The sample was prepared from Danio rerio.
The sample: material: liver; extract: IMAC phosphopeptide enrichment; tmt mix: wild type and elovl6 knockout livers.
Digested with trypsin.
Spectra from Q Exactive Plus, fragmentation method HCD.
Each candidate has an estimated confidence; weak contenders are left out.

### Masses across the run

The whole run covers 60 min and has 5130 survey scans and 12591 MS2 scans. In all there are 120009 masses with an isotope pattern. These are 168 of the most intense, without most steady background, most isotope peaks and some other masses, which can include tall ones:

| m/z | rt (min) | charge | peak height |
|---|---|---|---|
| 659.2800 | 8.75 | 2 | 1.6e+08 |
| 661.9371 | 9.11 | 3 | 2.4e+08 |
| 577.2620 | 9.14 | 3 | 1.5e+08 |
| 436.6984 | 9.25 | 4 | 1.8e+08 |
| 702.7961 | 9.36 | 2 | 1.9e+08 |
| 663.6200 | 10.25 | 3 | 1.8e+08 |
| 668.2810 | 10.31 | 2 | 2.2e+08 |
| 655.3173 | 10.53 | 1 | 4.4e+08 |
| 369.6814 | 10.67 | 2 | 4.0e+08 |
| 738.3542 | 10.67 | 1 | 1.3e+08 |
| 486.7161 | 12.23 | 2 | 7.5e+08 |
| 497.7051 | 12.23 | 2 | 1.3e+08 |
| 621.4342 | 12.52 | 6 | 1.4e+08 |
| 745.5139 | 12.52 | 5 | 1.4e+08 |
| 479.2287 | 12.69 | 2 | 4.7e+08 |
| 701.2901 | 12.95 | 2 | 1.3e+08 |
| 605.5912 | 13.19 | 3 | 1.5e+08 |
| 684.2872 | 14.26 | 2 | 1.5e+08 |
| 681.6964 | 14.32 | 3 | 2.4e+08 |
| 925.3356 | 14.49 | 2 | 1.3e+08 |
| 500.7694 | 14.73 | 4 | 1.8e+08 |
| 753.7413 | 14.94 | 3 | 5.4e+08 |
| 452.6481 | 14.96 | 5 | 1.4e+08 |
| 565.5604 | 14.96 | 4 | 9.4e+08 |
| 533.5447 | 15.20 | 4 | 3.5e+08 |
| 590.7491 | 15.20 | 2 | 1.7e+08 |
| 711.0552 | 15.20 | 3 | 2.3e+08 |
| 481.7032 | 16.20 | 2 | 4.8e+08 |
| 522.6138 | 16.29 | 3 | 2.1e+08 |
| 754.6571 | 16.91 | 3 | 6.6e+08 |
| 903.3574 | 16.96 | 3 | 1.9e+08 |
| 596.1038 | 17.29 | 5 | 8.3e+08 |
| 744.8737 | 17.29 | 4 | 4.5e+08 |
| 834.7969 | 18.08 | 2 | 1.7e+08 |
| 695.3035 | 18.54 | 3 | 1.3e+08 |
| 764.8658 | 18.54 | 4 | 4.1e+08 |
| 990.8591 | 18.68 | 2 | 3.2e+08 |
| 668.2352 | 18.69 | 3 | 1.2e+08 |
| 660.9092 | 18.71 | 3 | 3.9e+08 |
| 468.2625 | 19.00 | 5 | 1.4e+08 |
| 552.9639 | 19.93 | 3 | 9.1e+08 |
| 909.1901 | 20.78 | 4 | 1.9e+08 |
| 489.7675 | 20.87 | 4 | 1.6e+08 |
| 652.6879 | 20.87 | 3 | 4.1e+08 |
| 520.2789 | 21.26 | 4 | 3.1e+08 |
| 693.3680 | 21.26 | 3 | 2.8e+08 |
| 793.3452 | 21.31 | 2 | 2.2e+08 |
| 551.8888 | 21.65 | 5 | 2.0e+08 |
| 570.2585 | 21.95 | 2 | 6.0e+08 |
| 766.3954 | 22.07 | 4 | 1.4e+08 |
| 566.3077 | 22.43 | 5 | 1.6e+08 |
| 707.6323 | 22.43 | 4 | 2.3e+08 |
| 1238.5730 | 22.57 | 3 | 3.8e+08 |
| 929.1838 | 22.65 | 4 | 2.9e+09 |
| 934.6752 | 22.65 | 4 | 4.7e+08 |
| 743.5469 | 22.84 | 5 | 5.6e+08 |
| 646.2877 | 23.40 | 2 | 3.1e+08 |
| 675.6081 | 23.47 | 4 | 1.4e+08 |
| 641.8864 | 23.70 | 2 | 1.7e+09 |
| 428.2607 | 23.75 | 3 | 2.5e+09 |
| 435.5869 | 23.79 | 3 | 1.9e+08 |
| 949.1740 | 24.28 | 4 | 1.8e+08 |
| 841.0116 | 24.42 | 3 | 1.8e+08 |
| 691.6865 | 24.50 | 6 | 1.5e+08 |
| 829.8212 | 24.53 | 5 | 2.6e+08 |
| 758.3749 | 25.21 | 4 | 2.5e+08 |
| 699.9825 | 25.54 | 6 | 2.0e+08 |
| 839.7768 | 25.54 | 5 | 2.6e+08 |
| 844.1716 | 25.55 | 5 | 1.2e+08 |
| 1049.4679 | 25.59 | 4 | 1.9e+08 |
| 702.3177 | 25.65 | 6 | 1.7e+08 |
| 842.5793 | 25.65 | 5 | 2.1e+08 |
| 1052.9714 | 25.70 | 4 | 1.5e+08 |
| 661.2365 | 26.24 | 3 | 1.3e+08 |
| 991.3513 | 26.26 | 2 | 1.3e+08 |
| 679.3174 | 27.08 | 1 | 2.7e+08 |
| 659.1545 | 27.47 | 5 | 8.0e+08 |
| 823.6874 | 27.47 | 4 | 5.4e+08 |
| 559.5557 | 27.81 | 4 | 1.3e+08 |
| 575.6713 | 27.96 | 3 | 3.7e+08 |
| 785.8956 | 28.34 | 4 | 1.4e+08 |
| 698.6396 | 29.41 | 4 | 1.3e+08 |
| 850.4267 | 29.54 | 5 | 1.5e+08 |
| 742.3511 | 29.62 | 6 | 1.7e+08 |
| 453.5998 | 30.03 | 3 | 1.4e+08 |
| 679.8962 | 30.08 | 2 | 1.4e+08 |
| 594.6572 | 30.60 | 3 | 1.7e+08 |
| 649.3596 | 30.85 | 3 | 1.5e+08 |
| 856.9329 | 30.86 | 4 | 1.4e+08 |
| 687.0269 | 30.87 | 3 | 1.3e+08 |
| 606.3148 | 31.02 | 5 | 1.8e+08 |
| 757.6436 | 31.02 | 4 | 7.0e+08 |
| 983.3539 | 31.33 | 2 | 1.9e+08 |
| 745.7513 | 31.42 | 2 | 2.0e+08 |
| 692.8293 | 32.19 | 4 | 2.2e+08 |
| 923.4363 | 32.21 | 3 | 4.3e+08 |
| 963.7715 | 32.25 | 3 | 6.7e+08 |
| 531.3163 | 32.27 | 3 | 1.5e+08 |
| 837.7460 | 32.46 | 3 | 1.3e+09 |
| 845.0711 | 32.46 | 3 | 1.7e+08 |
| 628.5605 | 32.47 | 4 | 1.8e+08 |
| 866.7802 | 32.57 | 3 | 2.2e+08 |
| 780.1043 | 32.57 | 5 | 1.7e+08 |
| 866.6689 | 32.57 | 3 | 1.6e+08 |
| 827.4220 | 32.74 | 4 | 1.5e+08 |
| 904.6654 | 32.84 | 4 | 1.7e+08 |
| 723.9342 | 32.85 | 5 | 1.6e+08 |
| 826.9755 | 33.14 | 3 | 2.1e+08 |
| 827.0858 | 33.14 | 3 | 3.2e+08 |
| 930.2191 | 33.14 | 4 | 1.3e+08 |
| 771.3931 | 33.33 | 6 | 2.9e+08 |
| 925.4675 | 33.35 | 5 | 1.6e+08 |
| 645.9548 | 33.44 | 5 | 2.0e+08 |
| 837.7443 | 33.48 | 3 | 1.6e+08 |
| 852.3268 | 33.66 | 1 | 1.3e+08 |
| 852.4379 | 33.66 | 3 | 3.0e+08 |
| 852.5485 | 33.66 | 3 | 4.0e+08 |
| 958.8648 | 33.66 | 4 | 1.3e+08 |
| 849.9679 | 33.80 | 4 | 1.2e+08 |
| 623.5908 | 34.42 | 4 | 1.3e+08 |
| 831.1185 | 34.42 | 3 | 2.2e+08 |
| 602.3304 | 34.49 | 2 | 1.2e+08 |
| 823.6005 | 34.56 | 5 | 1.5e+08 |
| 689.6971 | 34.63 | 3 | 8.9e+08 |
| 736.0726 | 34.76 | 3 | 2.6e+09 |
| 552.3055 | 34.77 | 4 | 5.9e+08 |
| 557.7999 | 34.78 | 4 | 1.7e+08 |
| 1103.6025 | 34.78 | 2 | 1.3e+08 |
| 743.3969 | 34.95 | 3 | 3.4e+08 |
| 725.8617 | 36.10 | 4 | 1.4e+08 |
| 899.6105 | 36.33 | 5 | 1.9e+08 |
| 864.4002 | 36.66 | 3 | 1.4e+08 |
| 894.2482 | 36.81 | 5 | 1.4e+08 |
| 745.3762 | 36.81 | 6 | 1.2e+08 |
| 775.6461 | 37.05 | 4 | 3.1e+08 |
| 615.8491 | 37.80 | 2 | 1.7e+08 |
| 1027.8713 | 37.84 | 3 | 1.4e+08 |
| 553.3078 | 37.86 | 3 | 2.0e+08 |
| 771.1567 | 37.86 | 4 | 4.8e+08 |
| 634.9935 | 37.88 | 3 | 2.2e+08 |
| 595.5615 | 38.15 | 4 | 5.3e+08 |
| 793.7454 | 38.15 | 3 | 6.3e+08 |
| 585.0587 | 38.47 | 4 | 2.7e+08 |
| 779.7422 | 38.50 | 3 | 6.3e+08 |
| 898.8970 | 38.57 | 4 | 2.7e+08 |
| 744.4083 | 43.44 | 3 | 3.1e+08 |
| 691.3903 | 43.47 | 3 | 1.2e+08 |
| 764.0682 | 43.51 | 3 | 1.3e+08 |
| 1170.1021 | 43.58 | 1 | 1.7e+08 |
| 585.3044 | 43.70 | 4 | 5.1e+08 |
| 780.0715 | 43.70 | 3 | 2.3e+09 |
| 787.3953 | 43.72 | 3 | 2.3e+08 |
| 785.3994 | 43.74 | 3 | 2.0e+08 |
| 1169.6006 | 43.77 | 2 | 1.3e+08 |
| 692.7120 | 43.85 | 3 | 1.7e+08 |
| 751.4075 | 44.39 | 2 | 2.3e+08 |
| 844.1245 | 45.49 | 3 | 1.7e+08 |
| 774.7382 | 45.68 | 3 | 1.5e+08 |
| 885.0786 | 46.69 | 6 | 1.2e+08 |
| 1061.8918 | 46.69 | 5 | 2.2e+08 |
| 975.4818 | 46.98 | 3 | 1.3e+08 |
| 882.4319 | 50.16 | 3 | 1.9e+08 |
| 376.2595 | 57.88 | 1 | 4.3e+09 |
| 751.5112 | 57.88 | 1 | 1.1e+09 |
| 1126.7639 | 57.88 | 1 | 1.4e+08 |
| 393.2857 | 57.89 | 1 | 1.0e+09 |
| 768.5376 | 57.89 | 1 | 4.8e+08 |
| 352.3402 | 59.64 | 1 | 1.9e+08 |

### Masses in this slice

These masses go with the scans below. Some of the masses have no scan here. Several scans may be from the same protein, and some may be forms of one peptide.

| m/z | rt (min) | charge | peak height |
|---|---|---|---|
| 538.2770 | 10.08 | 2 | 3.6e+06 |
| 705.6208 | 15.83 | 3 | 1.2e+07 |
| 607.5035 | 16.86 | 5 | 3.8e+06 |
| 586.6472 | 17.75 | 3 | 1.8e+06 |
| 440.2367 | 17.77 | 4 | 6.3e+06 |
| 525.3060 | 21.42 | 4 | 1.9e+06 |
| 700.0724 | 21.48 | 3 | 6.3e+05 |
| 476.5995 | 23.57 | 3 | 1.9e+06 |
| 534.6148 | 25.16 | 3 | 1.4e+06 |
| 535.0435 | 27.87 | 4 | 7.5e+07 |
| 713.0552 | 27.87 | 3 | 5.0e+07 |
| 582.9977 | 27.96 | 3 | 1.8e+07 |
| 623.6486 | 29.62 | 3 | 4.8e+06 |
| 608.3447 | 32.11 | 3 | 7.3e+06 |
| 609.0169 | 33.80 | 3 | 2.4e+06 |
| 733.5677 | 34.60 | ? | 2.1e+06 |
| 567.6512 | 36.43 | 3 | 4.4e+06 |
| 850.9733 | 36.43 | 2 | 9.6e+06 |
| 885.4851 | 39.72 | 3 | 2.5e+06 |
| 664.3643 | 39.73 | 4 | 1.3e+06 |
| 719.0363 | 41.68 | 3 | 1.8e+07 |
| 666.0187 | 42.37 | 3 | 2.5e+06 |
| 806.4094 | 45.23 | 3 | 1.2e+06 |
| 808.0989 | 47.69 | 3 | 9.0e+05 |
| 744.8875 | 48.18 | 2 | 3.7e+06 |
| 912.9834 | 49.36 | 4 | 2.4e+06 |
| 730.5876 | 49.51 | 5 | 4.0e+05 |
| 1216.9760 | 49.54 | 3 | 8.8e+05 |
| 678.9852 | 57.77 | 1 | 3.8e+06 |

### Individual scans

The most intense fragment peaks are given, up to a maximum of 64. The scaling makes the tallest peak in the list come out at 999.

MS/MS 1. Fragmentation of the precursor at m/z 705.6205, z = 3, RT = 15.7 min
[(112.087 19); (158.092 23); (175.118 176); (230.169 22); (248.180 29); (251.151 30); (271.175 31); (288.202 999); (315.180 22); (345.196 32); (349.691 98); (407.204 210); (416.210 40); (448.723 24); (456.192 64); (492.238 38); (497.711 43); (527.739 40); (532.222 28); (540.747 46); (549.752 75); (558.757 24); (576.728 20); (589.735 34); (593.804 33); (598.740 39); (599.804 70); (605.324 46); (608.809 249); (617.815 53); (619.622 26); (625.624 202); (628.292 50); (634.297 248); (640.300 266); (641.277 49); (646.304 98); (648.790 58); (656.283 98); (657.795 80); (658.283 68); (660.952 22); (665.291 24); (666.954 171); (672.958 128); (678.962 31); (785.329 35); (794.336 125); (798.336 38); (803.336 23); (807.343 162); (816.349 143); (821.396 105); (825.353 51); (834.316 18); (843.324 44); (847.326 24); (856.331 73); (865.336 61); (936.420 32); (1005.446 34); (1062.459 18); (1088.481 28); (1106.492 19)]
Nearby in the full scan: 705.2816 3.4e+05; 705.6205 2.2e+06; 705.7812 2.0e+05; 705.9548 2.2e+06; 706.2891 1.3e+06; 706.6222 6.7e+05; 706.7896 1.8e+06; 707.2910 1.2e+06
Assigned peaks:
- y1, 175.12
- y2, 288.20
- y5, 605.32
- y7, 821.40
- y8, 936.42
- b1, 345.20
- b2^2+, 251.15
- b3^2+, 315.18
- b5^2+, 456.19
- y1-17, 158.09
- y2-17, 271.18
- y9-18, 1005.45
- y10-98, 1106.49
- b4-98^2+, 349.69
- b5-98^2+, 407.20
- b6-98^2+, 497.71
- b8-98^2+, 598.74
- b13-98^2+, 865.34
- precursor-98^3+, 672.96
- imm. R-17, 112.09
- whole tag, 230.17
Peptide call: [TMT6plex]-DRQS[Phospho]DT[Phospho]SDSETTDIR 70% / [TMT6plex]-DRQS[Phospho]DTS[Phospho]DSETTDIR 30%
Localization is not certain.
Protein: Guanine nucleotide-binding protein-like 1 (gnl1, Q1LXP8)

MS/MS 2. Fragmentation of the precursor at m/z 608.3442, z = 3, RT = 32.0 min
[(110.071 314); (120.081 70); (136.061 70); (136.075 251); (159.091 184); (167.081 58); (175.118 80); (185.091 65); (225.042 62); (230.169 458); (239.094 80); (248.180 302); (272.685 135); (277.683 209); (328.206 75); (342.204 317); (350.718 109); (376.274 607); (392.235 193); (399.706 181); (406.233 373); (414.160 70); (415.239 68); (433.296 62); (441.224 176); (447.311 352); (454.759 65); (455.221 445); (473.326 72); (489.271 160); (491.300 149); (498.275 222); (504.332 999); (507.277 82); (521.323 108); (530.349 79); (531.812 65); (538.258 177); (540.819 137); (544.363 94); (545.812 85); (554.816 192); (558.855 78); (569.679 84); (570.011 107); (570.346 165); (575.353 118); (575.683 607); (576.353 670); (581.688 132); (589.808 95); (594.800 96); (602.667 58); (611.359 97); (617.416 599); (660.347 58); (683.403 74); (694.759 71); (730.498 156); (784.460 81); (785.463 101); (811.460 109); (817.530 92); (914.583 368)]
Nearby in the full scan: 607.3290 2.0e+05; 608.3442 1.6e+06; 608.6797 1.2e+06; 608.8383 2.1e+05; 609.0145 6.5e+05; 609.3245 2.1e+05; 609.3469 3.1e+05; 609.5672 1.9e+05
Assigned peaks:
- y1, 376.27
- y2, 447.31
- y3, 504.33
- y4, 617.42
- y5, 730.50
- y6, 817.53
- y7, 914.58
- b5^2+, 455.22
- b9^2+, 660.35
- b3-98^2+, 277.68
- b4-98, 683.40
- b4-98^2+, 342.20
- b5-98, 811.46
- b5-98^2+, 406.23
- b6-98^2+, 454.76
- b7-98^2+, 498.28
- b7-18^2+, 538.26
- b8-98^2+, 554.82
- b8-18^2+, 594.80
- b9-98^2+, 611.36
- precursor-98^3+, 575.68
- precursor-17^3+, 602.67
- int(PS-18), 167.08
- int(PS), 185.09
- whole tag, 230.17
Peptide call: [TMT6plex]-RVS[Phospho]EQPSILGAK[TMT6plex] 99%
Protein: C2 calcium-dependent domain-containing 2 (c2cd2, A0A0G2L2I7)

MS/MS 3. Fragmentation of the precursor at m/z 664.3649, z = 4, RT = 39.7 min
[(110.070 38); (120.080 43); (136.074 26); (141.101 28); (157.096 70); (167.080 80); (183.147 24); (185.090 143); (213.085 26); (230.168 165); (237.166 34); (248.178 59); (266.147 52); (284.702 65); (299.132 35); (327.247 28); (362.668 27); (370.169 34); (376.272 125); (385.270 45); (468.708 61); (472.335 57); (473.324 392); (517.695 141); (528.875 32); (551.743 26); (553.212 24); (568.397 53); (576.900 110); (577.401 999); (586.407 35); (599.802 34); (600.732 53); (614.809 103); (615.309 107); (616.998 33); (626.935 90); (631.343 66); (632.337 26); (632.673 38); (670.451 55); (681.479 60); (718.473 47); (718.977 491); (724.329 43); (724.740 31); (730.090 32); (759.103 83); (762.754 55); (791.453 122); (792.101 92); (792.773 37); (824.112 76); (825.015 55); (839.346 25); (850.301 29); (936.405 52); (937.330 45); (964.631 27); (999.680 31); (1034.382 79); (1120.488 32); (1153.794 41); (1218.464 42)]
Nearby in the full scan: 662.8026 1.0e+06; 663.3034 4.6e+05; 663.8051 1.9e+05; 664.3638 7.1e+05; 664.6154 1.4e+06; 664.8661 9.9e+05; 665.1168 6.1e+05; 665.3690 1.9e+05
Assigned peaks:
- y1, 376.27
- y2, 473.32
- y2^2+, 237.17
- y3, 586.41
- y4^2+, 472.34
- y5^2+, 528.88
- y6, 1153.79
- y6^2+, 577.40
- y6^3+, 385.27
- y7^2+, 626.94
- y8^2+, 670.45
- y9^2+, 718.98
- y11^2+, 825.02
- y15^3+, 724.74
- y16^3+, 762.75
- y18^3+, 824.11
- b2, 185.09
- b11, 1218.46
- y3-18, 568.40
- b2-18, 167.08
- b11-98, 1120.49
- b11-18^2+, 600.73
- a2, 157.10
- int(PD), 213.09
- int(PSN), 299.13
- int(APSN), 370.17
- int(PLK[TMT6plex]I), 681.48
- whole tag, 230.17
Peptide call: [Acetyl]-AAPSNAERS[Phospho]PDPSVPLK[TMT6plex]IPK[TMT6plex] 85% / [Acetyl]-AAPS[Phospho]NAERSPDPSVPLK[TMT6plex]IPK[TMT6plex] 10%
Localization is not certain.
Protein: Myb/SANT-like DNA-binding domain-containing protein 2 (si:ch211-80m8.2, F1R2C6)

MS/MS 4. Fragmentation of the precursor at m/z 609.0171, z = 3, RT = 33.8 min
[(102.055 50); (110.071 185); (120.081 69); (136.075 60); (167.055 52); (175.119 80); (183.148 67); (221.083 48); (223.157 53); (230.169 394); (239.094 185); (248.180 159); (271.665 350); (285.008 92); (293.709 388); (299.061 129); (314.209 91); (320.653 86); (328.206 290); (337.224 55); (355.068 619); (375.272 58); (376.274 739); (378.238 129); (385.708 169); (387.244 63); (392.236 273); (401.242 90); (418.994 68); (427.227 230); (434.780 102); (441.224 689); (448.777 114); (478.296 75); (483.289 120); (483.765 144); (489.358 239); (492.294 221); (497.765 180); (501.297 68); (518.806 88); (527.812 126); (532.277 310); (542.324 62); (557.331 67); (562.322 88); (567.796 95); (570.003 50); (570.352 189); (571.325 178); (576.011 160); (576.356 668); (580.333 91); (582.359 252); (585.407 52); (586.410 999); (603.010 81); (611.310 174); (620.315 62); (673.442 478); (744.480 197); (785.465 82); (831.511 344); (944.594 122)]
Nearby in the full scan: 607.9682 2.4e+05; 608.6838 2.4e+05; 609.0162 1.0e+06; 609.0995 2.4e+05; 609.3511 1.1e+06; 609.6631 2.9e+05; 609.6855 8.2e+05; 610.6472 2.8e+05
Assigned peaks:
- y1, 376.27
- y2, 489.36
- y3, 586.41
- y3^2+, 293.71
- y4, 673.44
- y4^2+, 337.22
- y5, 744.48
- y6, 831.51
- y7, 944.59
- b3^2+, 320.65
- b5^2+, 441.22
- b6^2+, 497.77
- b9^2+, 620.32
- b3-98, 542.32
- b3-98^2+, 271.67
- b4-98^2+, 328.21
- b5-98^2+, 392.24
- b6-98^2+, 448.78
- b7-98^2+, 492.29
- b7-18^2+, 532.28
- b8-98^2+, 527.81
- b8-18^2+, 567.80
- b9-98^2+, 571.33
- b9-18^2+, 611.31
- precursor-98^3+, 576.36
- precursor-18^3+, 603.01
- whole tag, 230.17
Peptide call: [TMT6plex]-RSS[Phospho]LQLSASPLK[TMT6plex] 80% / [TMT6plex]-RS[Phospho]SLQLSASPLK[TMT6plex] 20%
Localization is not certain.
Protein: Phosphoinositide 3-kinase regulatory subunit 5 (pik3r5, A0AB32TLL8)

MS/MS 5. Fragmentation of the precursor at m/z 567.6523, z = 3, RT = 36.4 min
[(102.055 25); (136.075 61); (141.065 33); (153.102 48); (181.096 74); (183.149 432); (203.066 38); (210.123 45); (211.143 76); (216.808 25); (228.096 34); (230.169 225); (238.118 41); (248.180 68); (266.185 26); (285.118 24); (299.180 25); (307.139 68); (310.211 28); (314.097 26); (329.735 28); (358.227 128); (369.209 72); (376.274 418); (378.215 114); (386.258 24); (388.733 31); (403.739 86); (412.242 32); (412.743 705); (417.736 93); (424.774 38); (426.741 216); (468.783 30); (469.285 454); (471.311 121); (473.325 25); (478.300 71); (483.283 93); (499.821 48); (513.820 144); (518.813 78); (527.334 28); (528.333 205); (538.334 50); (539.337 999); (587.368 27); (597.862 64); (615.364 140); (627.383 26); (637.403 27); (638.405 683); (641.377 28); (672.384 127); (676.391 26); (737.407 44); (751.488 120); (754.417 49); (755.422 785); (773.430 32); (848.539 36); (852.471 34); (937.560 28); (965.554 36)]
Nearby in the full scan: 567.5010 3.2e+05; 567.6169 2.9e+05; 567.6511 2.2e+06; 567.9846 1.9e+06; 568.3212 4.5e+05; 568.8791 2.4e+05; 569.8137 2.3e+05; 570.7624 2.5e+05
Assigned peaks:
- y1, 376.27
- y2, 539.34
- y3, 638.41
- y4, 751.49
- y5, 848.54
- y5^2+, 424.77
- b1, 358.23
- b2, 471.31
- b3, 528.33
- b4, 615.36
- b5, 672.38
- b6-98, 755.42
- b7-98, 852.47
- b8-98, 965.55
- a4, 587.37
- int(PI-28), 183.15
- int(PI), 211.14
- int(PIV), 310.21
- imm. Y, 136.08
- whole tag, 230.17
Peptide call: [TMT6plex]-QIGSGT[Phospho]PIVYK[TMT6plex] 99%
Protein: Lamin A (lmna, B3DKC5)

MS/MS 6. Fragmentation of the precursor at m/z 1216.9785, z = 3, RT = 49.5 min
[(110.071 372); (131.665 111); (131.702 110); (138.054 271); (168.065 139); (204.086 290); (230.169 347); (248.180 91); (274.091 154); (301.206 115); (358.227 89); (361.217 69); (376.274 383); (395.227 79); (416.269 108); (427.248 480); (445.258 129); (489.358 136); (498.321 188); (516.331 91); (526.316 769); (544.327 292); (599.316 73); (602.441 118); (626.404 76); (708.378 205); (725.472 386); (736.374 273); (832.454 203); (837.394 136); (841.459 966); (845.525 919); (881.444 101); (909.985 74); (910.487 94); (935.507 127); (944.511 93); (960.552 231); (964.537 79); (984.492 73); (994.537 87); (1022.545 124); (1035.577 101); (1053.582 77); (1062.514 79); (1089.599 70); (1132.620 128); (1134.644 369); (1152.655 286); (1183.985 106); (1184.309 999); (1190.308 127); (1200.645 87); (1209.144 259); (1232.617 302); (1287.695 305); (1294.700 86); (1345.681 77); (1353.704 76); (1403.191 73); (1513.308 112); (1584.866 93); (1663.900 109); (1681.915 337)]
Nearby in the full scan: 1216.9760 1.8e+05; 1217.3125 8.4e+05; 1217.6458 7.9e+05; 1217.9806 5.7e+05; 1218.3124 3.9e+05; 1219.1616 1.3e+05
Assigned peaks:
- y1, 376.27
- y2, 489.36
- y3, 602.44
- y6, 845.53
- y7, 960.55
- y8, 1089.60
- y10, 1287.70
- y13, 1584.87
- y14, 1681.92
- y14^2+, 841.46
- y15^2+, 909.99
- y18^2+, 1022.55
- b1, 301.21
- b2, 358.23
- b3, 445.26
- b4, 544.33
- b9, 1053.58
- b10, 1152.66
- b17^2+, 984.49
- y14-18, 1663.90
- y14-18^2+, 832.45
- b3-18, 427.25
- b4-18, 526.32
- b8-18, 964.54
- b9-18, 1035.58
- b10-18, 1134.64
- a4, 516.33
- precursor-98^3+, 1184.31
- int(PPLS), 395.23
- imm. H, 110.07
- whole tag, 230.17
- y15^2+ isotope, 910.49
Peptide call: [TMT6plex]-AGSVPNNIAVPLY[Phospho]GPAHPPLSPTEN[Deamidated]GGELLK[TMT6plex] 90%
Protein: Rho guanine nucleotide exchange factor 1 isoform X1 (arhgef1, A0A8M9P7X5)

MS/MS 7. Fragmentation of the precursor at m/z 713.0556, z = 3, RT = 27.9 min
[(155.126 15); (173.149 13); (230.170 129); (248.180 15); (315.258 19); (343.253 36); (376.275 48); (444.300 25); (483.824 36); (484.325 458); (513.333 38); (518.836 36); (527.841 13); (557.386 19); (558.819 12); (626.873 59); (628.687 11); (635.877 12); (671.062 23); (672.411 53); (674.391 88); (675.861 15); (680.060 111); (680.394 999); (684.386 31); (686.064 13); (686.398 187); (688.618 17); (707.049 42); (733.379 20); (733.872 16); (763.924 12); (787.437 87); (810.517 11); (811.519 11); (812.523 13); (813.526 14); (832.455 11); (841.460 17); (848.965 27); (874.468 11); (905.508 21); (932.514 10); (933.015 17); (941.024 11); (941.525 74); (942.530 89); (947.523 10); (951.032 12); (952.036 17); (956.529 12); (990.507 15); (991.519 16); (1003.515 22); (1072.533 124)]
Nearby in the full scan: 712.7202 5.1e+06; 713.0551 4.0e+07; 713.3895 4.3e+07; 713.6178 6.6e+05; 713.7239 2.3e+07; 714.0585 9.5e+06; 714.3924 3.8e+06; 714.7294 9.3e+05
Assigned peaks:
- y1, 376.28
- y2, 513.33
- y4^2+, 484.33
- y7^2+, 675.86
- y8^2+, 733.38
- b1, 343.25
- b2, 444.30
- b3, 557.39
- b4, 672.41
- b5, 787.44
- b6, 874.47
- b7, 1003.52
- y5-98^2+, 518.84
- y5-18^2+, 558.82
- y7-98^2+, 626.87
- y8-98^2+, 684.39
- y11-98^2+, 848.97
- b8-98, 1072.53
- b10-98^2+, 763.92
- b11-98^2+, 832.46
- a1, 315.26
- precursor-98^3+, 680.39
- precursor-18^3+, 707.05
- whole tag, 230.17
Peptide call: [TMT6plex]-LTIDDSES[Phospho]PK[TMT6plex]HK[TMT6plex] 99%
Protein: Regulation of nuclear pre-mRNA domain-containing protein 1B isoform X1 (rprd1b, A0A8M2B9C1)

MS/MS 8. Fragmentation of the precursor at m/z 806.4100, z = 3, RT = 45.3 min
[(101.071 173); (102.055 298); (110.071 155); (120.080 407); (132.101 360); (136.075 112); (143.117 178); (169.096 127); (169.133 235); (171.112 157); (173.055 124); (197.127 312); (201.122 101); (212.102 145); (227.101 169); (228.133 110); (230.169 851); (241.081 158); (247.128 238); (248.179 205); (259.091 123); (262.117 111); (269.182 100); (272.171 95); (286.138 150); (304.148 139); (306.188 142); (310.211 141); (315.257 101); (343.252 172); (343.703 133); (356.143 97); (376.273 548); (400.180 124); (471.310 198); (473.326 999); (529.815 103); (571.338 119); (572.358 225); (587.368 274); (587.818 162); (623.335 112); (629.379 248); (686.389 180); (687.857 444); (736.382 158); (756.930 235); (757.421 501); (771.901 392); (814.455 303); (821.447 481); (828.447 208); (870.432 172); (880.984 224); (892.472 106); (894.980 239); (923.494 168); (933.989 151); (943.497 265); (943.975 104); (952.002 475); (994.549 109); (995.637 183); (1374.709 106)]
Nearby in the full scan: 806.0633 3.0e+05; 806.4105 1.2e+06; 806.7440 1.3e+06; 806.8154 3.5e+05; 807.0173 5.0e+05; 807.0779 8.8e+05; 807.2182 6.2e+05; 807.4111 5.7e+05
Assigned peaks:
- y1, 132.10
- y2, 247.13
- y3, 304.15
- b1, 343.25
- b3, 471.31
- b4, 572.36
- b5, 629.38
- b7, 814.46
- b8, 943.50
- b13^2+, 870.43
- b14^2+, 943.98
- y3-18, 286.14
- b12-98^2+, 757.42
- b13-98^2+, 821.45
- b14-98^2+, 894.98
- b15-98^2+, 923.49
- b16-98^2+, 952.00
- a1, 315.26
- int(GGI), 228.13
- int(FGG), 262.12
- imm. Q, 101.07
- imm. E, 102.06
- imm. F, 120.08
- whole tag, 230.17
Peptide call: [TMT6plex]-IGATGGQES[Phospho]GSK[TMT6plex]QFGGIGDI 50% / [TMT6plex]-IGATGGQESGS[Phospho]K[TMT6plex]QFGGIGDI 50%
Localization is not certain.
Protein: Fgg protein (fgg, Q7ZVG7)

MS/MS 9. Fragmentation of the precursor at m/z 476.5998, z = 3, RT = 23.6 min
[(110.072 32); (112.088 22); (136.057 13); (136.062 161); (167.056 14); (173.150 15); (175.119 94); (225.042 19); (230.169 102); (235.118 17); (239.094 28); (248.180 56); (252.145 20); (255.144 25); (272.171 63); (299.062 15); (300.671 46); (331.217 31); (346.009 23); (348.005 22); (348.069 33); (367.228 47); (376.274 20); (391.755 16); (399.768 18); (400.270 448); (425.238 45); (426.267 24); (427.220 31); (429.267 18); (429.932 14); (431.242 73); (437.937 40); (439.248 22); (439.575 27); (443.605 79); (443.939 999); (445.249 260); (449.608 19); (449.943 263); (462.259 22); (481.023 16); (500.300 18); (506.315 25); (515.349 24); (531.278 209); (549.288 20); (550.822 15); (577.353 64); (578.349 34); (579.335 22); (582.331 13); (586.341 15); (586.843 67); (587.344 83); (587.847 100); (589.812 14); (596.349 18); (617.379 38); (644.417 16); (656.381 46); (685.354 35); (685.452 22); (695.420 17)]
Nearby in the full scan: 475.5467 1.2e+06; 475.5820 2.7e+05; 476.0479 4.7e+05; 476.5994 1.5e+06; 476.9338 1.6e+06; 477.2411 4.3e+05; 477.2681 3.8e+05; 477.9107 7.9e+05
Assigned peaks:
- y1, 175.12
- y5^2+, 400.27
- y7^2+, 549.29
- b1, 331.22
- b2, 462.26
- y2-17, 515.35
- y4-17, 685.45
- y5-17^2+, 391.76
- y7-98^2+, 500.30
- b3-98, 531.28
- b5-98, 685.35
- b7-98^2+, 578.35
- precursor-98^3+, 443.94
- imm. R-17, 112.09
- whole tag, 230.17
Peptide call: [TMT6plex]-TMS[Phospho]PGLK[TMT6plex]R 98%
Protein: NACHT, LRR and PYD domains-containing protein 3 (si:ch211-236p5.2, A0AC58HQI0)

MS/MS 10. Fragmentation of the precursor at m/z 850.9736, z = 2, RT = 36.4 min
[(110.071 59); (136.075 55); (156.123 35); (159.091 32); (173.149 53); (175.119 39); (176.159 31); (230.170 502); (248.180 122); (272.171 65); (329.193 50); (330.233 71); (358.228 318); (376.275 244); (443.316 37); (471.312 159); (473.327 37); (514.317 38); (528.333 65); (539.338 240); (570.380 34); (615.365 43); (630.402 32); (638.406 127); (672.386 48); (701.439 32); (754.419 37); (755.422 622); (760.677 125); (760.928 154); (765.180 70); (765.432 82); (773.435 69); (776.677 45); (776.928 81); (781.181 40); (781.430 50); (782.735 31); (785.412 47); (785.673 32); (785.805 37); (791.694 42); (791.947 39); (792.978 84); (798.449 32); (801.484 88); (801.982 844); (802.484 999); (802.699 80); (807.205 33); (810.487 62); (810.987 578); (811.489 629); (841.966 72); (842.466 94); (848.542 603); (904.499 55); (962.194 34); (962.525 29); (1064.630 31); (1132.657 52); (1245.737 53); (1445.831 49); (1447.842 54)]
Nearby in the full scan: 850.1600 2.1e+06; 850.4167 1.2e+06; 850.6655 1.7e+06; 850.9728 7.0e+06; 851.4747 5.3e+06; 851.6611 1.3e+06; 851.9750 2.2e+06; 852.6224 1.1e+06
Same neutral mass as scan 5, at another charge and at about the same time. The peaks in common include scan 5's b2, b3, b4, b5, y1, y2, y3 and y5.
Assigned peaks:
- y1, 376.28
- y2, 539.34
- y3, 638.41
- y5, 848.54
- b1, 358.23
- b2, 471.31
- b3, 528.33
- b4, 615.37
- b5, 672.39
- y9-98, 1132.66
- y10-98, 1245.74
- b6-98, 755.42
- b9-98, 1064.63
- a1, 330.23
- a2, 443.32
- precursor-98^2+, 801.98
- precursor-18^2+, 841.97
- imm. Y, 136.08
- whole tag, 230.17
- precursor-98^2+ isotope, 802.48
- precursor-18^2+ isotope, 842.47
Peptide call: [TMT6plex]-QIGSGT[Phospho]PIVYK[TMT6plex] 99%
Protein: Lamin A (lmna, B3DKC5)

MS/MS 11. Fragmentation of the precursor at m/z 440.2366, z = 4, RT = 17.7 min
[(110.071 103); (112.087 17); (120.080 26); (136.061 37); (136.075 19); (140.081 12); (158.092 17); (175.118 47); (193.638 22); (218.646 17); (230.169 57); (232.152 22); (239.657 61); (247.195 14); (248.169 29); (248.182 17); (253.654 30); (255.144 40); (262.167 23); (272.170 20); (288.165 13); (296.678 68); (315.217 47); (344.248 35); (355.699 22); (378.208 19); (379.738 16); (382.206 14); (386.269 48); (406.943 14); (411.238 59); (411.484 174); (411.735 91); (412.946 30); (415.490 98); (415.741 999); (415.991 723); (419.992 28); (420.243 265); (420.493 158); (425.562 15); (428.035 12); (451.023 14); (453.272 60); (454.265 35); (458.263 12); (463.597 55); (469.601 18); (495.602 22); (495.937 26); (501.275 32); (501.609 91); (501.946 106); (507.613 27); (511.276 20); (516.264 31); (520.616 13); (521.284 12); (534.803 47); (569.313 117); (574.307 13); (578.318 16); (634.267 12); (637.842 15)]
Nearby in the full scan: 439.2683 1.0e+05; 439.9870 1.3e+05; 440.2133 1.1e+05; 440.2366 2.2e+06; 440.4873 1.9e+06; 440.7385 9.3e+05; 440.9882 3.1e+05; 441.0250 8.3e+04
Assigned peaks:
- y1, 175.12
- y2, 272.17
- y3^2+, 315.22
- y4^2+, 379.74
- y5^2+, 453.27
- y6^2+, 534.80
- b1, 386.27
- b1^2+, 193.64
- b2^2+, 262.17
- y1-17, 158.09
- y2-17, 255.14
- y7-98^2+, 569.31
- y8-98^2+, 637.84
- b2-17^2+, 253.65
- b3-98^2+, 296.68
- b4-98^2+, 378.21
- b6-98^2+, 516.26
- precursor-98^4+, 415.74
- imm. H, 110.07
- imm. R-17, 112.09
- imm. F, 120.08
- imm. Y, 136.08
- whole tag, 230.17
- precursor-98^4+ isotope, 415.99
Peptide call: [TMT6plex]-RHS[Phospho]YFEK[TMT6plex]PR 99%
Protein: IK cytokine (ik, Q860B9)

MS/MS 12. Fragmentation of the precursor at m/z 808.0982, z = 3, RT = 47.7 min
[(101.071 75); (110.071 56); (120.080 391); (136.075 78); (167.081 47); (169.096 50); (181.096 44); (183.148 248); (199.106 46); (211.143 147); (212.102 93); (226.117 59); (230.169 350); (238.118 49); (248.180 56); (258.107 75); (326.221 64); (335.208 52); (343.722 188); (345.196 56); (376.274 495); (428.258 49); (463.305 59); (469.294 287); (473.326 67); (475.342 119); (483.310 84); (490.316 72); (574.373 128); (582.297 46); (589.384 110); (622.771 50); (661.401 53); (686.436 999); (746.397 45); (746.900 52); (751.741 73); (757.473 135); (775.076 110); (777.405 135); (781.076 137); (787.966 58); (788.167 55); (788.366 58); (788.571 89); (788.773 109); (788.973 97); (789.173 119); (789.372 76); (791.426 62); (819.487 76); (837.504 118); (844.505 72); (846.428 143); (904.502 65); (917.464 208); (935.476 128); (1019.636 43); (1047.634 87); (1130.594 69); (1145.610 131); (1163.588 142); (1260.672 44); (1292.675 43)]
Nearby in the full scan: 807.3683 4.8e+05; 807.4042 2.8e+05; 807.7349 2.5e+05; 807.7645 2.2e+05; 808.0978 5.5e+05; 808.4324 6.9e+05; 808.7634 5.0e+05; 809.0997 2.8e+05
Assigned peaks:
- y1, 376.27
- y2, 475.34
- y3, 589.38
- y4, 686.44
- y4^2+, 343.72
- y5, 757.47
- y6, 844.51
- b5, 777.41
- b7, 935.48
- b9, 1145.61
- b10, 1292.68
- y4-17^2+, 335.21
- b3-98, 469.29
- b6-18, 846.43
- b7-98, 837.50
- b7-18, 917.46
- b9-98, 1047.63
- int(AP), 169.10
- int(PI-28), 183.15
- int(PI), 211.14
- int(PN), 212.10
- imm. F, 120.08
- whole tag, 230.17
Peptide call: [TMT6plex]-IGS[Phospho]PISAPIFNGNSAPNVK[TMT6plex] with an M+1 precursor 45% / [TMT6plex]-IGS[Phospho]PISAPIFN[Deamidated]GNSAPNVK[TMT6plex] 45% / [TMT6plex]-IGS[Phospho]PISAPIFNGN[Deamidated]SAPNVK[TMT6plex] 10%
The extra dalton could be deamidation or an isotope peak.
Protein: SEC23-interacting protein (sec23ip, Q08BR7)

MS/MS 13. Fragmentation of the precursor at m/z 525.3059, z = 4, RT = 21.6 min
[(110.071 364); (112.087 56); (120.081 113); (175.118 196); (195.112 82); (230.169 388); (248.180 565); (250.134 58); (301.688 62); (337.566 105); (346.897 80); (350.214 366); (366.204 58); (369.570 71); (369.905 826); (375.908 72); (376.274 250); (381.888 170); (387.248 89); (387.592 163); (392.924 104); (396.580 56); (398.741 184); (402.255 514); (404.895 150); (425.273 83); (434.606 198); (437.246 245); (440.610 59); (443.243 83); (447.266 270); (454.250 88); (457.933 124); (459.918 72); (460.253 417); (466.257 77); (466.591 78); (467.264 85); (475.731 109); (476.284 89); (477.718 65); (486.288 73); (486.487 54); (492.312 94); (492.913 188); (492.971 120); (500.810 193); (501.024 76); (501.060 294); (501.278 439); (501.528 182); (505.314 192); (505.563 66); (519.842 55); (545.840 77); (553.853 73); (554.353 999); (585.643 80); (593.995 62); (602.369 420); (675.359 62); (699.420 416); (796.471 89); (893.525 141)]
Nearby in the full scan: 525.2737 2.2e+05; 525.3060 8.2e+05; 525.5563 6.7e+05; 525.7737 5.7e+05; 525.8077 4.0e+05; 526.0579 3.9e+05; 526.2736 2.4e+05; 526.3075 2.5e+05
Assigned peaks:
- y1, 376.27
- y2, 505.31
- y3, 602.37
- y3^2+, 301.69
- y4, 699.42
- y4^2+, 350.21
- y5, 796.47
- y5^2+, 398.74
- y6, 893.53
- y6^2+, 447.27
- b5^2+, 519.84
- b5^3+, 346.90
- b8^3+, 467.26
- b6-98^2+, 554.35
- precursor-98^4+, 500.81
- imm. R-17, 112.09
- whole tag, 230.17
- precursor-98^4+ isotope, 501.06
Peptide call: [TMT6plex]-K[TMT6plex]TRPPS[Phospho]PPPPEK[TMT6plex] 98%
Protein: Cyclin-dependent kinase 13 (cdk13, E7F092)

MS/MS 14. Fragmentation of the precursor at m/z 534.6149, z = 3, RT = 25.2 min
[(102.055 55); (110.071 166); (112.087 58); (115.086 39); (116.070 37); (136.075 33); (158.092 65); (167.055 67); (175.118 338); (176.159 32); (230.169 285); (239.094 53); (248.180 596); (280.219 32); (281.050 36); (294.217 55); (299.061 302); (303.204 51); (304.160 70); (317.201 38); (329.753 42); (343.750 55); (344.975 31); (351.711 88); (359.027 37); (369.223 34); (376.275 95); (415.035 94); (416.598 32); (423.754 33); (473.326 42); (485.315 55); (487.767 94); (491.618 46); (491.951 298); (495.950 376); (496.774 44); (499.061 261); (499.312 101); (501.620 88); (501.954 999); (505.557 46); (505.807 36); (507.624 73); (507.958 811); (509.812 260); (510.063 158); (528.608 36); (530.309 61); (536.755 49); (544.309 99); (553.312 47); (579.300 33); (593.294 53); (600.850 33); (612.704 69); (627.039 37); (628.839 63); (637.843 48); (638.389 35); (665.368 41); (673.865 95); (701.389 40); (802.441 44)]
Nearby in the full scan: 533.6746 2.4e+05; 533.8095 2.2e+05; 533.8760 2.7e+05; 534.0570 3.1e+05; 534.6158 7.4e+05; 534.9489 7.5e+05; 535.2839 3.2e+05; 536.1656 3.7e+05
Assigned peaks:
- y1, 175.12
- y2, 304.16
- b6^2+, 536.76
- b7^2+, 593.29
- y1-17, 158.09
- y8-18^2+, 530.31
- b6-98^2+, 487.77
- b7-98^2+, 544.31
- b8-98^2+, 600.85
- b9-98^2+, 665.37
- precursor-98^3+, 501.95
- precursor-18^3+, 528.61
- imm. E, 102.06
- imm. R-17, 112.09
- imm. Y, 136.08
- whole tag, 230.17
Peptide call: [TMT6plex]-S[Phospho]QRDYIILER 40% / [TMT6plex]-SQRDY[Phospho]IILER 15% / other 45%
Localization is not certain.
Protein: FAD-dependent oxidoreductase domain-containing protein 2 (foxred2, B0UXS1), if the peptide is right

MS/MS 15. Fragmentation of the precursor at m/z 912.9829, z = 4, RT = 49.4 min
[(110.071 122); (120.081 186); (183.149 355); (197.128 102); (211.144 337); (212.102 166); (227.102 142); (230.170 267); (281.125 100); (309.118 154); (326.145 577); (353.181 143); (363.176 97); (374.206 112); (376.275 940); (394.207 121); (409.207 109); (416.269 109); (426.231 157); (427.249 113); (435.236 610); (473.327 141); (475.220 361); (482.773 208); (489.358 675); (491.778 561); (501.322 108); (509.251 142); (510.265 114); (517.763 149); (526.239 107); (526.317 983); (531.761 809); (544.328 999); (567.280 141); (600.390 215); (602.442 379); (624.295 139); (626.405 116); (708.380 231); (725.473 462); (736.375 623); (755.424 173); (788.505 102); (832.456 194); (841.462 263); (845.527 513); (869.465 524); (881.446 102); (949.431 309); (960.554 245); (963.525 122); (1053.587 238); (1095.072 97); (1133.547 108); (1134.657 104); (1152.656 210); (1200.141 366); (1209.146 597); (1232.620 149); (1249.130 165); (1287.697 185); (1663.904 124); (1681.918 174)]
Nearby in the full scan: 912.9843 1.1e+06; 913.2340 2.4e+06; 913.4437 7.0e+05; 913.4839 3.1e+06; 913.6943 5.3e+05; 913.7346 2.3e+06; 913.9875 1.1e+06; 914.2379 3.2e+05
Same neutral mass as scan 6, in a different charge state and at about the same time. The peaks in common include scan 6's y1, y2, y3, y6, y7, y10, y14 and y14^2+.
Assigned peaks:
- y1, 376.28
- y2, 489.36
- y3, 602.44
- y5, 788.51
- y6, 845.53
- y7, 960.55
- y10, 1287.70
- y14, 1681.92
- y14^2+, 841.46
- y21^2+, 1249.13
- b4, 544.33
- b6, 755.42
- b7, 869.47
- b9, 1053.59
- b10, 1152.66
- y14-18, 1663.90
- y14-18^2+, 832.46
- b3-18, 427.25
- b4-18, 526.32
- int(PL-28), 183.15
- int(VP), 197.13
- int(PL), 211.14
- int(PN), 212.10
- int(PNN), 326.15
- int(GPAH), 363.18
- int(PNNIA), 510.27
- imm. H, 110.07
- whole tag, 230.17
Peptide call: [TMT6plex]-AGSVPNNIAVPLY[Phospho]GPAHPPLSPTEN[Deamidated]GGELLK[TMT6plex] 90%
Protein: Rho guanine nucleotide exchange factor 1 isoform X1 (arhgef1, A0A8M9P7X5)

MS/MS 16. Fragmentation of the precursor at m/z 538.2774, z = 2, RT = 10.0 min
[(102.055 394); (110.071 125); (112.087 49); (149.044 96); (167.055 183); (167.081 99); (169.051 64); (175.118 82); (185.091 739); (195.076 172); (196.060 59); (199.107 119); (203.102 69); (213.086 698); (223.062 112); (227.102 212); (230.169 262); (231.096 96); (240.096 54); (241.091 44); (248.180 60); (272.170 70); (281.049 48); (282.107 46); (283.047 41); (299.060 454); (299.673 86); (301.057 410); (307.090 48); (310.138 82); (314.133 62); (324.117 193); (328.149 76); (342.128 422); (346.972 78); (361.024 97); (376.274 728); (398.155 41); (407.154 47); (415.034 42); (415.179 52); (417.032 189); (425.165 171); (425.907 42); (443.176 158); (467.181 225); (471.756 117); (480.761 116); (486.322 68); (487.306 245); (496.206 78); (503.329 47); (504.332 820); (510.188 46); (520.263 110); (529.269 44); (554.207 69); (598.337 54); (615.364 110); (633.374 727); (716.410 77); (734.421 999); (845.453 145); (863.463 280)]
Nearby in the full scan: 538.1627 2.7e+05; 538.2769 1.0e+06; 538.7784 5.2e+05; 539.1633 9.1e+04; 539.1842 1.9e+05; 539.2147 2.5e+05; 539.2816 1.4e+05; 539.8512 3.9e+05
Assigned peaks:
- y1, 376.27
- y2, 504.33
- y3, 633.37
- y4, 734.42
- y5, 863.46
- y6^2+, 480.76
- b2, 213.09
- b3, 342.13
- b4, 443.18
- y2-18, 486.32
- y2-17, 487.31
- y3-18, 615.36
- y4-18, 716.41
- y5-18, 845.45
- y6-18^2+, 471.76
- b2-18, 195.08
- b3-18, 324.12
- b4-18, 425.17
- b5-18, 554.21
- a2, 185.09
- a3, 314.13
- a4, 415.18
- precursor-18^2+, 529.27
- int(PE-28), 199.11
- int(ET-28), 203.10
- int(PE), 227.10
- int(ET), 231.10
- int(PET-18), 310.14
- int(PET), 328.15
- imm. E, 102.06
- whole tag, 230.17
Peptide call: DPETEQK[TMT6plex] 99%
Protein: Kalirin RhoGEF kinase b (kalrnb, A0A2R8RHL8)

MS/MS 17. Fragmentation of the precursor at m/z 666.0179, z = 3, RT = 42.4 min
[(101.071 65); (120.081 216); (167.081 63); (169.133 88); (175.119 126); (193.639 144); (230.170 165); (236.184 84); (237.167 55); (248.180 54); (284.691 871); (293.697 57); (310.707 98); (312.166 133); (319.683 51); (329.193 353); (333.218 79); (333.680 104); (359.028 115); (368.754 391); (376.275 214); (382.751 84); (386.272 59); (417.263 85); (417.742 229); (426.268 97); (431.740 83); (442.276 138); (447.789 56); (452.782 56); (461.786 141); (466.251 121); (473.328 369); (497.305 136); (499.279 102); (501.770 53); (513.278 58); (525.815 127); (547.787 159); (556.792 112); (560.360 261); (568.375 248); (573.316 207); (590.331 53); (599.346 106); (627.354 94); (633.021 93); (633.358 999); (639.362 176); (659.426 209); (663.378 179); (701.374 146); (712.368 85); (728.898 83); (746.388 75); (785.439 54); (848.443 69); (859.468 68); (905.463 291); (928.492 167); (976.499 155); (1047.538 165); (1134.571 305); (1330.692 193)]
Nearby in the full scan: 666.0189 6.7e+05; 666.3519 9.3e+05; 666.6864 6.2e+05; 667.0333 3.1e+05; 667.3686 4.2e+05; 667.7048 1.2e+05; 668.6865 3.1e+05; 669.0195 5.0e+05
Assigned peaks:
- y1, 175.12
- y3, 329.19
- y4, 442.28
- y5, 573.32
- y6, 701.37
- y7, 848.44
- y8, 905.46
- y9, 976.50
- y10, 1047.54
- y11, 1134.57
- y13, 1330.69
- b1, 386.27
- b1^2+, 193.64
- b3^2+, 333.68
- b5^2+, 431.74
- b11^2+, 712.37
- y3-17, 312.17
- b3-98, 568.38
- b3-98^2+, 284.69
- b4-98^2+, 333.22
- b5-98^2+, 382.75
- b6-98^2+, 426.27
- b6-18^2+, 466.25
- b7-98^2+, 461.79
- b7-18^2+, 501.77
- b8-98^2+, 497.31
- b9-98^2+, 525.82
- b10-98^2+, 599.35
- b11-98^2+, 663.38
- b12-98^2+, 728.90
- b13-98^2+, 785.44
- precursor-98^3+, 633.36
- imm. Q, 101.07
- imm. F, 120.08
- whole tag, 230.17
Peptide call: [TMT6plex]-RIS[Phospho]PVSAAGFQMLPGR 99%
Protein: RNA-binding motif protein 10 (rbm10, F1R9N7)

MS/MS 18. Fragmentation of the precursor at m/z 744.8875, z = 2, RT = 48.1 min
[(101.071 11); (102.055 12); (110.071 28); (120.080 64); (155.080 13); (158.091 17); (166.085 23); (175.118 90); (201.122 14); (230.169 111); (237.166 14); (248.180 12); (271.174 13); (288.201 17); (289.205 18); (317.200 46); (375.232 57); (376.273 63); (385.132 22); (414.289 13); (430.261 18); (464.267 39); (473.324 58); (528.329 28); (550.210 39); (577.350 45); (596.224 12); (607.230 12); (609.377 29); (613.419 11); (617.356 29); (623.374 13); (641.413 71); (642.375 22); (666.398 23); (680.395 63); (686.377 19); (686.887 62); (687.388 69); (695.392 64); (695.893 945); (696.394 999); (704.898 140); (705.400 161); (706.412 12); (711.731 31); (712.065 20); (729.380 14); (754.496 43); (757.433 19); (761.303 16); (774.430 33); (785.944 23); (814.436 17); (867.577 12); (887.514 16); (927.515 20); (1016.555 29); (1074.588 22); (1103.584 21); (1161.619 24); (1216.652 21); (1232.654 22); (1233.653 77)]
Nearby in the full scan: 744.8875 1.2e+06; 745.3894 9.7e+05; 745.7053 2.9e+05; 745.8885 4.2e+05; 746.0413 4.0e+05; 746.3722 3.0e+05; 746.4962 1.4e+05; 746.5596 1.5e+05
Assigned peaks:
- y1, 175.12
- y2, 288.20
- y3, 375.23
- y5, 617.36
- b1, 317.20
- b2, 464.27
- b3, 577.35
- y1-17, 158.09
- y2-17, 271.17
- y6-98, 686.38
- y7-98, 814.44
- y8-98, 927.52
- y9-98, 1074.59
- b5-98, 774.43
- b6-98, 887.51
- b7-98, 1016.56
- b8-98, 1103.58
- a1, 289.21
- precursor-98^2+, 695.89
- int(SL), 201.12
- imm. Q, 101.07
- imm. E, 102.06
- imm. F, 120.08
- whole tag, 230.17
- precursor-98^2+ isotope, 696.39
Peptide call: [TMT6plex]-SFLQS[Phospho]LESLR 99%
Protein: Si:ch1073-281m9.1 (si:ch1073-281m9.1, X1WG64)

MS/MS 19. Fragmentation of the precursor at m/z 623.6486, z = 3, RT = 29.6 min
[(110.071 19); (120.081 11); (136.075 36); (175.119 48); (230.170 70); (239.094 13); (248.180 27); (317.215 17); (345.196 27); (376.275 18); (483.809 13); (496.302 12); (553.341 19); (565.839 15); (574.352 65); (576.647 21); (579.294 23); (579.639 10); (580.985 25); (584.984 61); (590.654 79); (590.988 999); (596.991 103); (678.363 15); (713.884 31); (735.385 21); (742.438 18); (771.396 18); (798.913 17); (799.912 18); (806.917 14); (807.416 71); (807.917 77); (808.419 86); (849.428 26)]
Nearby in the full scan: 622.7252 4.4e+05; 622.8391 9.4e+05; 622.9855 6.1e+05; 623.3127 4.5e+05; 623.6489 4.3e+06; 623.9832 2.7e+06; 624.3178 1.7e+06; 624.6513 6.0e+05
Assigned peaks:
- y1, 175.12
- y3^2+, 317.22
- b1, 345.20
- b3, 579.29
- b4, 678.36
- b5, 735.39
- b6, 849.43
- y11-98^2+, 713.88
- precursor-98^3+, 590.99
- imm. F, 120.08
- imm. Y, 136.08
- whole tag, 230.17
Peptide call: [TMT6plex]-DFSVGNYGS[Phospho]TK[TMT6plex]R 75% / other 25%
Protein: Serine/threonine-protein kinase MRCK alpha isoform X1 (cdc42bpaa, A0AC58HQI4), if the peptide is right

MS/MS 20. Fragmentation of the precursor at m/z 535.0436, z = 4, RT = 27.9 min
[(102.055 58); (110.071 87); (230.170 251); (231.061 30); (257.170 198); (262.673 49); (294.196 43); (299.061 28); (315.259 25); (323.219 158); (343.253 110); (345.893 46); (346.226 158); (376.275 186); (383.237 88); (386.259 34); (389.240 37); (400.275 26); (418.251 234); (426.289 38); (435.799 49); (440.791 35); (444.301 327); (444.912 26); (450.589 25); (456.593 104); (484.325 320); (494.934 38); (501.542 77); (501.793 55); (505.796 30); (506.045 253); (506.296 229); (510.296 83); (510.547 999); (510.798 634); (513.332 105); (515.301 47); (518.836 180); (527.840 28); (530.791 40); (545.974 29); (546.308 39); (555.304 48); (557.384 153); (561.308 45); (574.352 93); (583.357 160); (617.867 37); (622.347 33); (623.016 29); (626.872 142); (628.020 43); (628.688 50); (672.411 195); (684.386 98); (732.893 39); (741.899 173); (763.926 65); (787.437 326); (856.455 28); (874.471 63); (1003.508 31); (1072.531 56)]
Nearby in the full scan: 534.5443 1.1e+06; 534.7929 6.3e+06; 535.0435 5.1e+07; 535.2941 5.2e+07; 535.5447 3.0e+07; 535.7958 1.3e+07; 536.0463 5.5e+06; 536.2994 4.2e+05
Same neutral mass as scan 7, at another charge and at about the same time. The peaks in common include that scan's b3, b4, b5, b6, b7, y1, y2 and y4^2+.
Assigned peaks:
- y1, 376.28
- y2, 513.33
- y2^2+, 257.17
- y3^2+, 435.80
- y4^2+, 484.33
- y4^3+, 323.22
- b1, 343.25
- b2, 444.30
- b3, 557.38
- b4, 672.41
- b5, 787.44
- b6, 874.47
- b7, 1003.51
- y5-98^2+, 518.84
- y6-98^2+, 583.36
- y7-98^2+, 626.87
- y8-98^2+, 684.39
- y9-98^2+, 741.90
- b2-18, 426.29
- b6-18, 856.46
- b8-98, 1072.53
- b10-98^2+, 763.93
- a1, 315.26
- precursor-98^4+, 510.55
- precursor-17^4+, 530.79
- int(DD), 231.06
- imm. E, 102.06
- imm. H, 110.07
- whole tag, 230.17
- precursor-98^4+ isotope, 510.80
Peptide call: [TMT6plex]-LTIDDSES[Phospho]PK[TMT6plex]HK[TMT6plex] 99%
Protein: Regulation of nuclear pre-mRNA domain-containing protein 1B isoform X1 (rprd1b, A0A8M2B9C1)

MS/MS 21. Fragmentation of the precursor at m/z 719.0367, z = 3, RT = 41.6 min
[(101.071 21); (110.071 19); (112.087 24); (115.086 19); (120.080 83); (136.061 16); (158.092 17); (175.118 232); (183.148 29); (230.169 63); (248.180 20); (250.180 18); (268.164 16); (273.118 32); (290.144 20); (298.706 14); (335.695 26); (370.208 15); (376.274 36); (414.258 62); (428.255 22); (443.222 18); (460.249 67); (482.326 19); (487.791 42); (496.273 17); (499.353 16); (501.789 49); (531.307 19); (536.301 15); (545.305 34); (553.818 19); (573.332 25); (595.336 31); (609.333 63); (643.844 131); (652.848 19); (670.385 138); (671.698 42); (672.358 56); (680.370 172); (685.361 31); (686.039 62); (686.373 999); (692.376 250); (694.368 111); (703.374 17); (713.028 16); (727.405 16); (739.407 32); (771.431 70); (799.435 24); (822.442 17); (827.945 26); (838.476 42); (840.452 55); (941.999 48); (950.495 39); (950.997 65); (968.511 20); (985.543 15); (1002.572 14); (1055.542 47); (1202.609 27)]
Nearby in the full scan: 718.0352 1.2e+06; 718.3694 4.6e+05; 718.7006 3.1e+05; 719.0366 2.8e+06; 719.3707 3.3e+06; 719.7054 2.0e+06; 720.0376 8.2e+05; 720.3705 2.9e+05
Assigned peaks:
- y1, 175.12
- y2, 290.14
- y4, 460.25
- y5, 573.33
- y6, 670.39
- y6^2+, 335.70
- y7, 771.43
- b2, 499.35
- b2^2+, 250.18
- b3^2+, 298.71
- b5^2+, 428.26
- b6, 1002.57
- b6^2+, 501.79
- b7^2+, 545.31
- b8^2+, 609.33
- y1-17, 158.09
- y2-17, 273.12
- y4-17, 443.22
- y8-98, 840.45
- y9-98, 968.51
- y10-98, 1055.54
- y11-98, 1202.61
- b2-17, 482.33
- b4-17, 739.41
- b4-17^2+, 370.21
- b5-17, 838.48
- b6-17, 985.54
- b7-18^2+, 536.30
- b9-98^2+, 643.84
- b10-98^2+, 694.37
- b12-98^2+, 799.44
- b13-98^2+, 827.95
- b15-98^2+, 942.00
- precursor-98^3+, 686.37
- precursor-18^3+, 713.03
- int(PIG), 268.16
- int(PIGLD), 496.27
- imm. Q, 101.07
- imm. R-17, 112.09
- imm. F, 120.08
- whole tag, 230.17
Peptide call: [TMT6plex]-LRPC[Carbamidomethyl]VFSQS[Phospho]TPIGLDR 95%
Protein: Spermatogenesis-associated 13 (spata13, A0A8M2B9P0)

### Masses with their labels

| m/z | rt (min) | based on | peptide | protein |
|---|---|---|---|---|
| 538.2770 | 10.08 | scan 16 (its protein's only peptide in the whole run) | DPETEQK[TMT6plex] | kalrnb (rests on one peptide) |
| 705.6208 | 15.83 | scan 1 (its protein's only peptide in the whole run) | [TMT6plex]-DRQS[Phospho]DT[Phospho]SDSETTDIR (site uncertain) | gnl1 (rests on one peptide) |
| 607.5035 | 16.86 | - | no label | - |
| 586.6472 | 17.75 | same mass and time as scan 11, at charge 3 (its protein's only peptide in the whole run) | [TMT6plex]-RHS[Phospho]YFEK[TMT6plex]PR | IK cytokine (Q860B9) (rests on one peptide) |
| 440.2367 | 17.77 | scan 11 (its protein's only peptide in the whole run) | [TMT6plex]-RHS[Phospho]YFEK[TMT6plex]PR | IK cytokine (Q860B9) (rests on one peptide) |
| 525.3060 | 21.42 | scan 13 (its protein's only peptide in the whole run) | [TMT6plex]-K[TMT6plex]TRPPS[Phospho]PPPPEK[TMT6plex] | cdk13 (rests on one peptide) |
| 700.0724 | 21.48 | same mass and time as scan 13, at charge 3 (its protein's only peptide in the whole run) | [TMT6plex]-K[TMT6plex]TRPPS[Phospho]PPPPEK[TMT6plex] | cdk13 (rests on one peptide) |
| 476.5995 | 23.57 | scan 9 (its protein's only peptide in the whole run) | [TMT6plex]-TMS[Phospho]PGLK[TMT6plex]R | si:ch211-236p5.2 (rests on one peptide) |
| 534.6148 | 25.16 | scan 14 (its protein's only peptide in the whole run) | [TMT6plex]-S[Phospho]QRDYIILER (only a guess) | foxred2, if the peptide is right (rests on one peptide) |
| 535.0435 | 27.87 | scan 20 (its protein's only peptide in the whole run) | [TMT6plex]-LTIDDSES[Phospho]PK[TMT6plex]HK[TMT6plex] | rprd1b (rests on one peptide) |
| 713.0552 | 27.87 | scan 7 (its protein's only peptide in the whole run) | [TMT6plex]-LTIDDSES[Phospho]PK[TMT6plex]HK[TMT6plex] | rprd1b (rests on one peptide) |
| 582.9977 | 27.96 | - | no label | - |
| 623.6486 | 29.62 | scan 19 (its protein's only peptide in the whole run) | [TMT6plex]-DFSVGNYGS[Phospho]TK[TMT6plex]R (uncertain) | cdc42bpaa, if the peptide is right (rests on one peptide) |
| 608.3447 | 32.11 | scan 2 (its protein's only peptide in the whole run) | [TMT6plex]-RVS[Phospho]EQPSILGAK[TMT6plex] | c2cd2 (rests on one peptide) |
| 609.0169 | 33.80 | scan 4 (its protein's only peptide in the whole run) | [TMT6plex]-RSS[Phospho]LQLSASPLK[TMT6plex] (site uncertain) | pik3r5 (rests on one peptide) |
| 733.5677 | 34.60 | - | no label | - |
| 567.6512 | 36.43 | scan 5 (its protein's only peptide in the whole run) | [TMT6plex]-QIGSGT[Phospho]PIVYK[TMT6plex] | lmna (rests on one peptide) |
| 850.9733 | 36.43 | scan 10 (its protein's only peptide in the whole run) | [TMT6plex]-QIGSGT[Phospho]PIVYK[TMT6plex] | lmna (rests on one peptide) |
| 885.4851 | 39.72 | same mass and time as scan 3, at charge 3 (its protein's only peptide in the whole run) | [Acetyl]-AAPSNAERS[Phospho]PDPSVPLK[TMT6plex]IPK[TMT6plex] (site uncertain) | si:ch211-80m8.2 (rests on one peptide) |
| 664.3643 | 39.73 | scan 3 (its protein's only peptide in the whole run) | [Acetyl]-AAPSNAERS[Phospho]PDPSVPLK[TMT6plex]IPK[TMT6plex] (site uncertain) | si:ch211-80m8.2 (rests on one peptide) |
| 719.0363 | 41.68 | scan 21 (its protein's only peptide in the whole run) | [TMT6plex]-LRPC[Carbamidomethyl]VFSQS[Phospho]TPIGLDR | spata13 (rests on one peptide) |
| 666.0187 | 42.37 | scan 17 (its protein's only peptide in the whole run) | [TMT6plex]-RIS[Phospho]PVSAAGFQMLPGR | rbm10 (rests on one peptide) |
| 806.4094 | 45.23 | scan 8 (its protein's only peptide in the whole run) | [TMT6plex]-IGATGGQES[Phospho]GSK[TMT6plex]QFGGIGDI (site uncertain) | fgg (rests on one peptide) |
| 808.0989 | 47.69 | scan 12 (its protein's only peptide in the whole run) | [TMT6plex]-IGS[Phospho]PISAPIFNGNSAPNVK[TMT6plex] with an M+1 precursor (uncertain) | sec23ip (rests on one peptide) |
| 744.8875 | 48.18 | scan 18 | [TMT6plex]-SFLQS[Phospho]LESLR | Si:ch1073-281m9.1 (X1WG64) |
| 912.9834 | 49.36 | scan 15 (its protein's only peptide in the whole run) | [TMT6plex]-AGSVPNNIAVPLY[Phospho]GPAHPPLSPTEN[Deamidated]GGELLK[TMT6plex] | arhgef1 (rests on one peptide) |
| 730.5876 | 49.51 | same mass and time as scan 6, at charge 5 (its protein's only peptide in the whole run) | [TMT6plex]-AGSVPNNIAVPLY[Phospho]GPAHPPLSPTEN[Deamidated]GGELLK[TMT6plex] | arhgef1 (rests on one peptide) |
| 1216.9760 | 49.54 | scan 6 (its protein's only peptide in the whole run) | [TMT6plex]-AGSVPNNIAVPLY[Phospho]GPAHPPLSPTEN[Deamidated]GGELLK[TMT6plex] | arhgef1 (rests on one peptide) |
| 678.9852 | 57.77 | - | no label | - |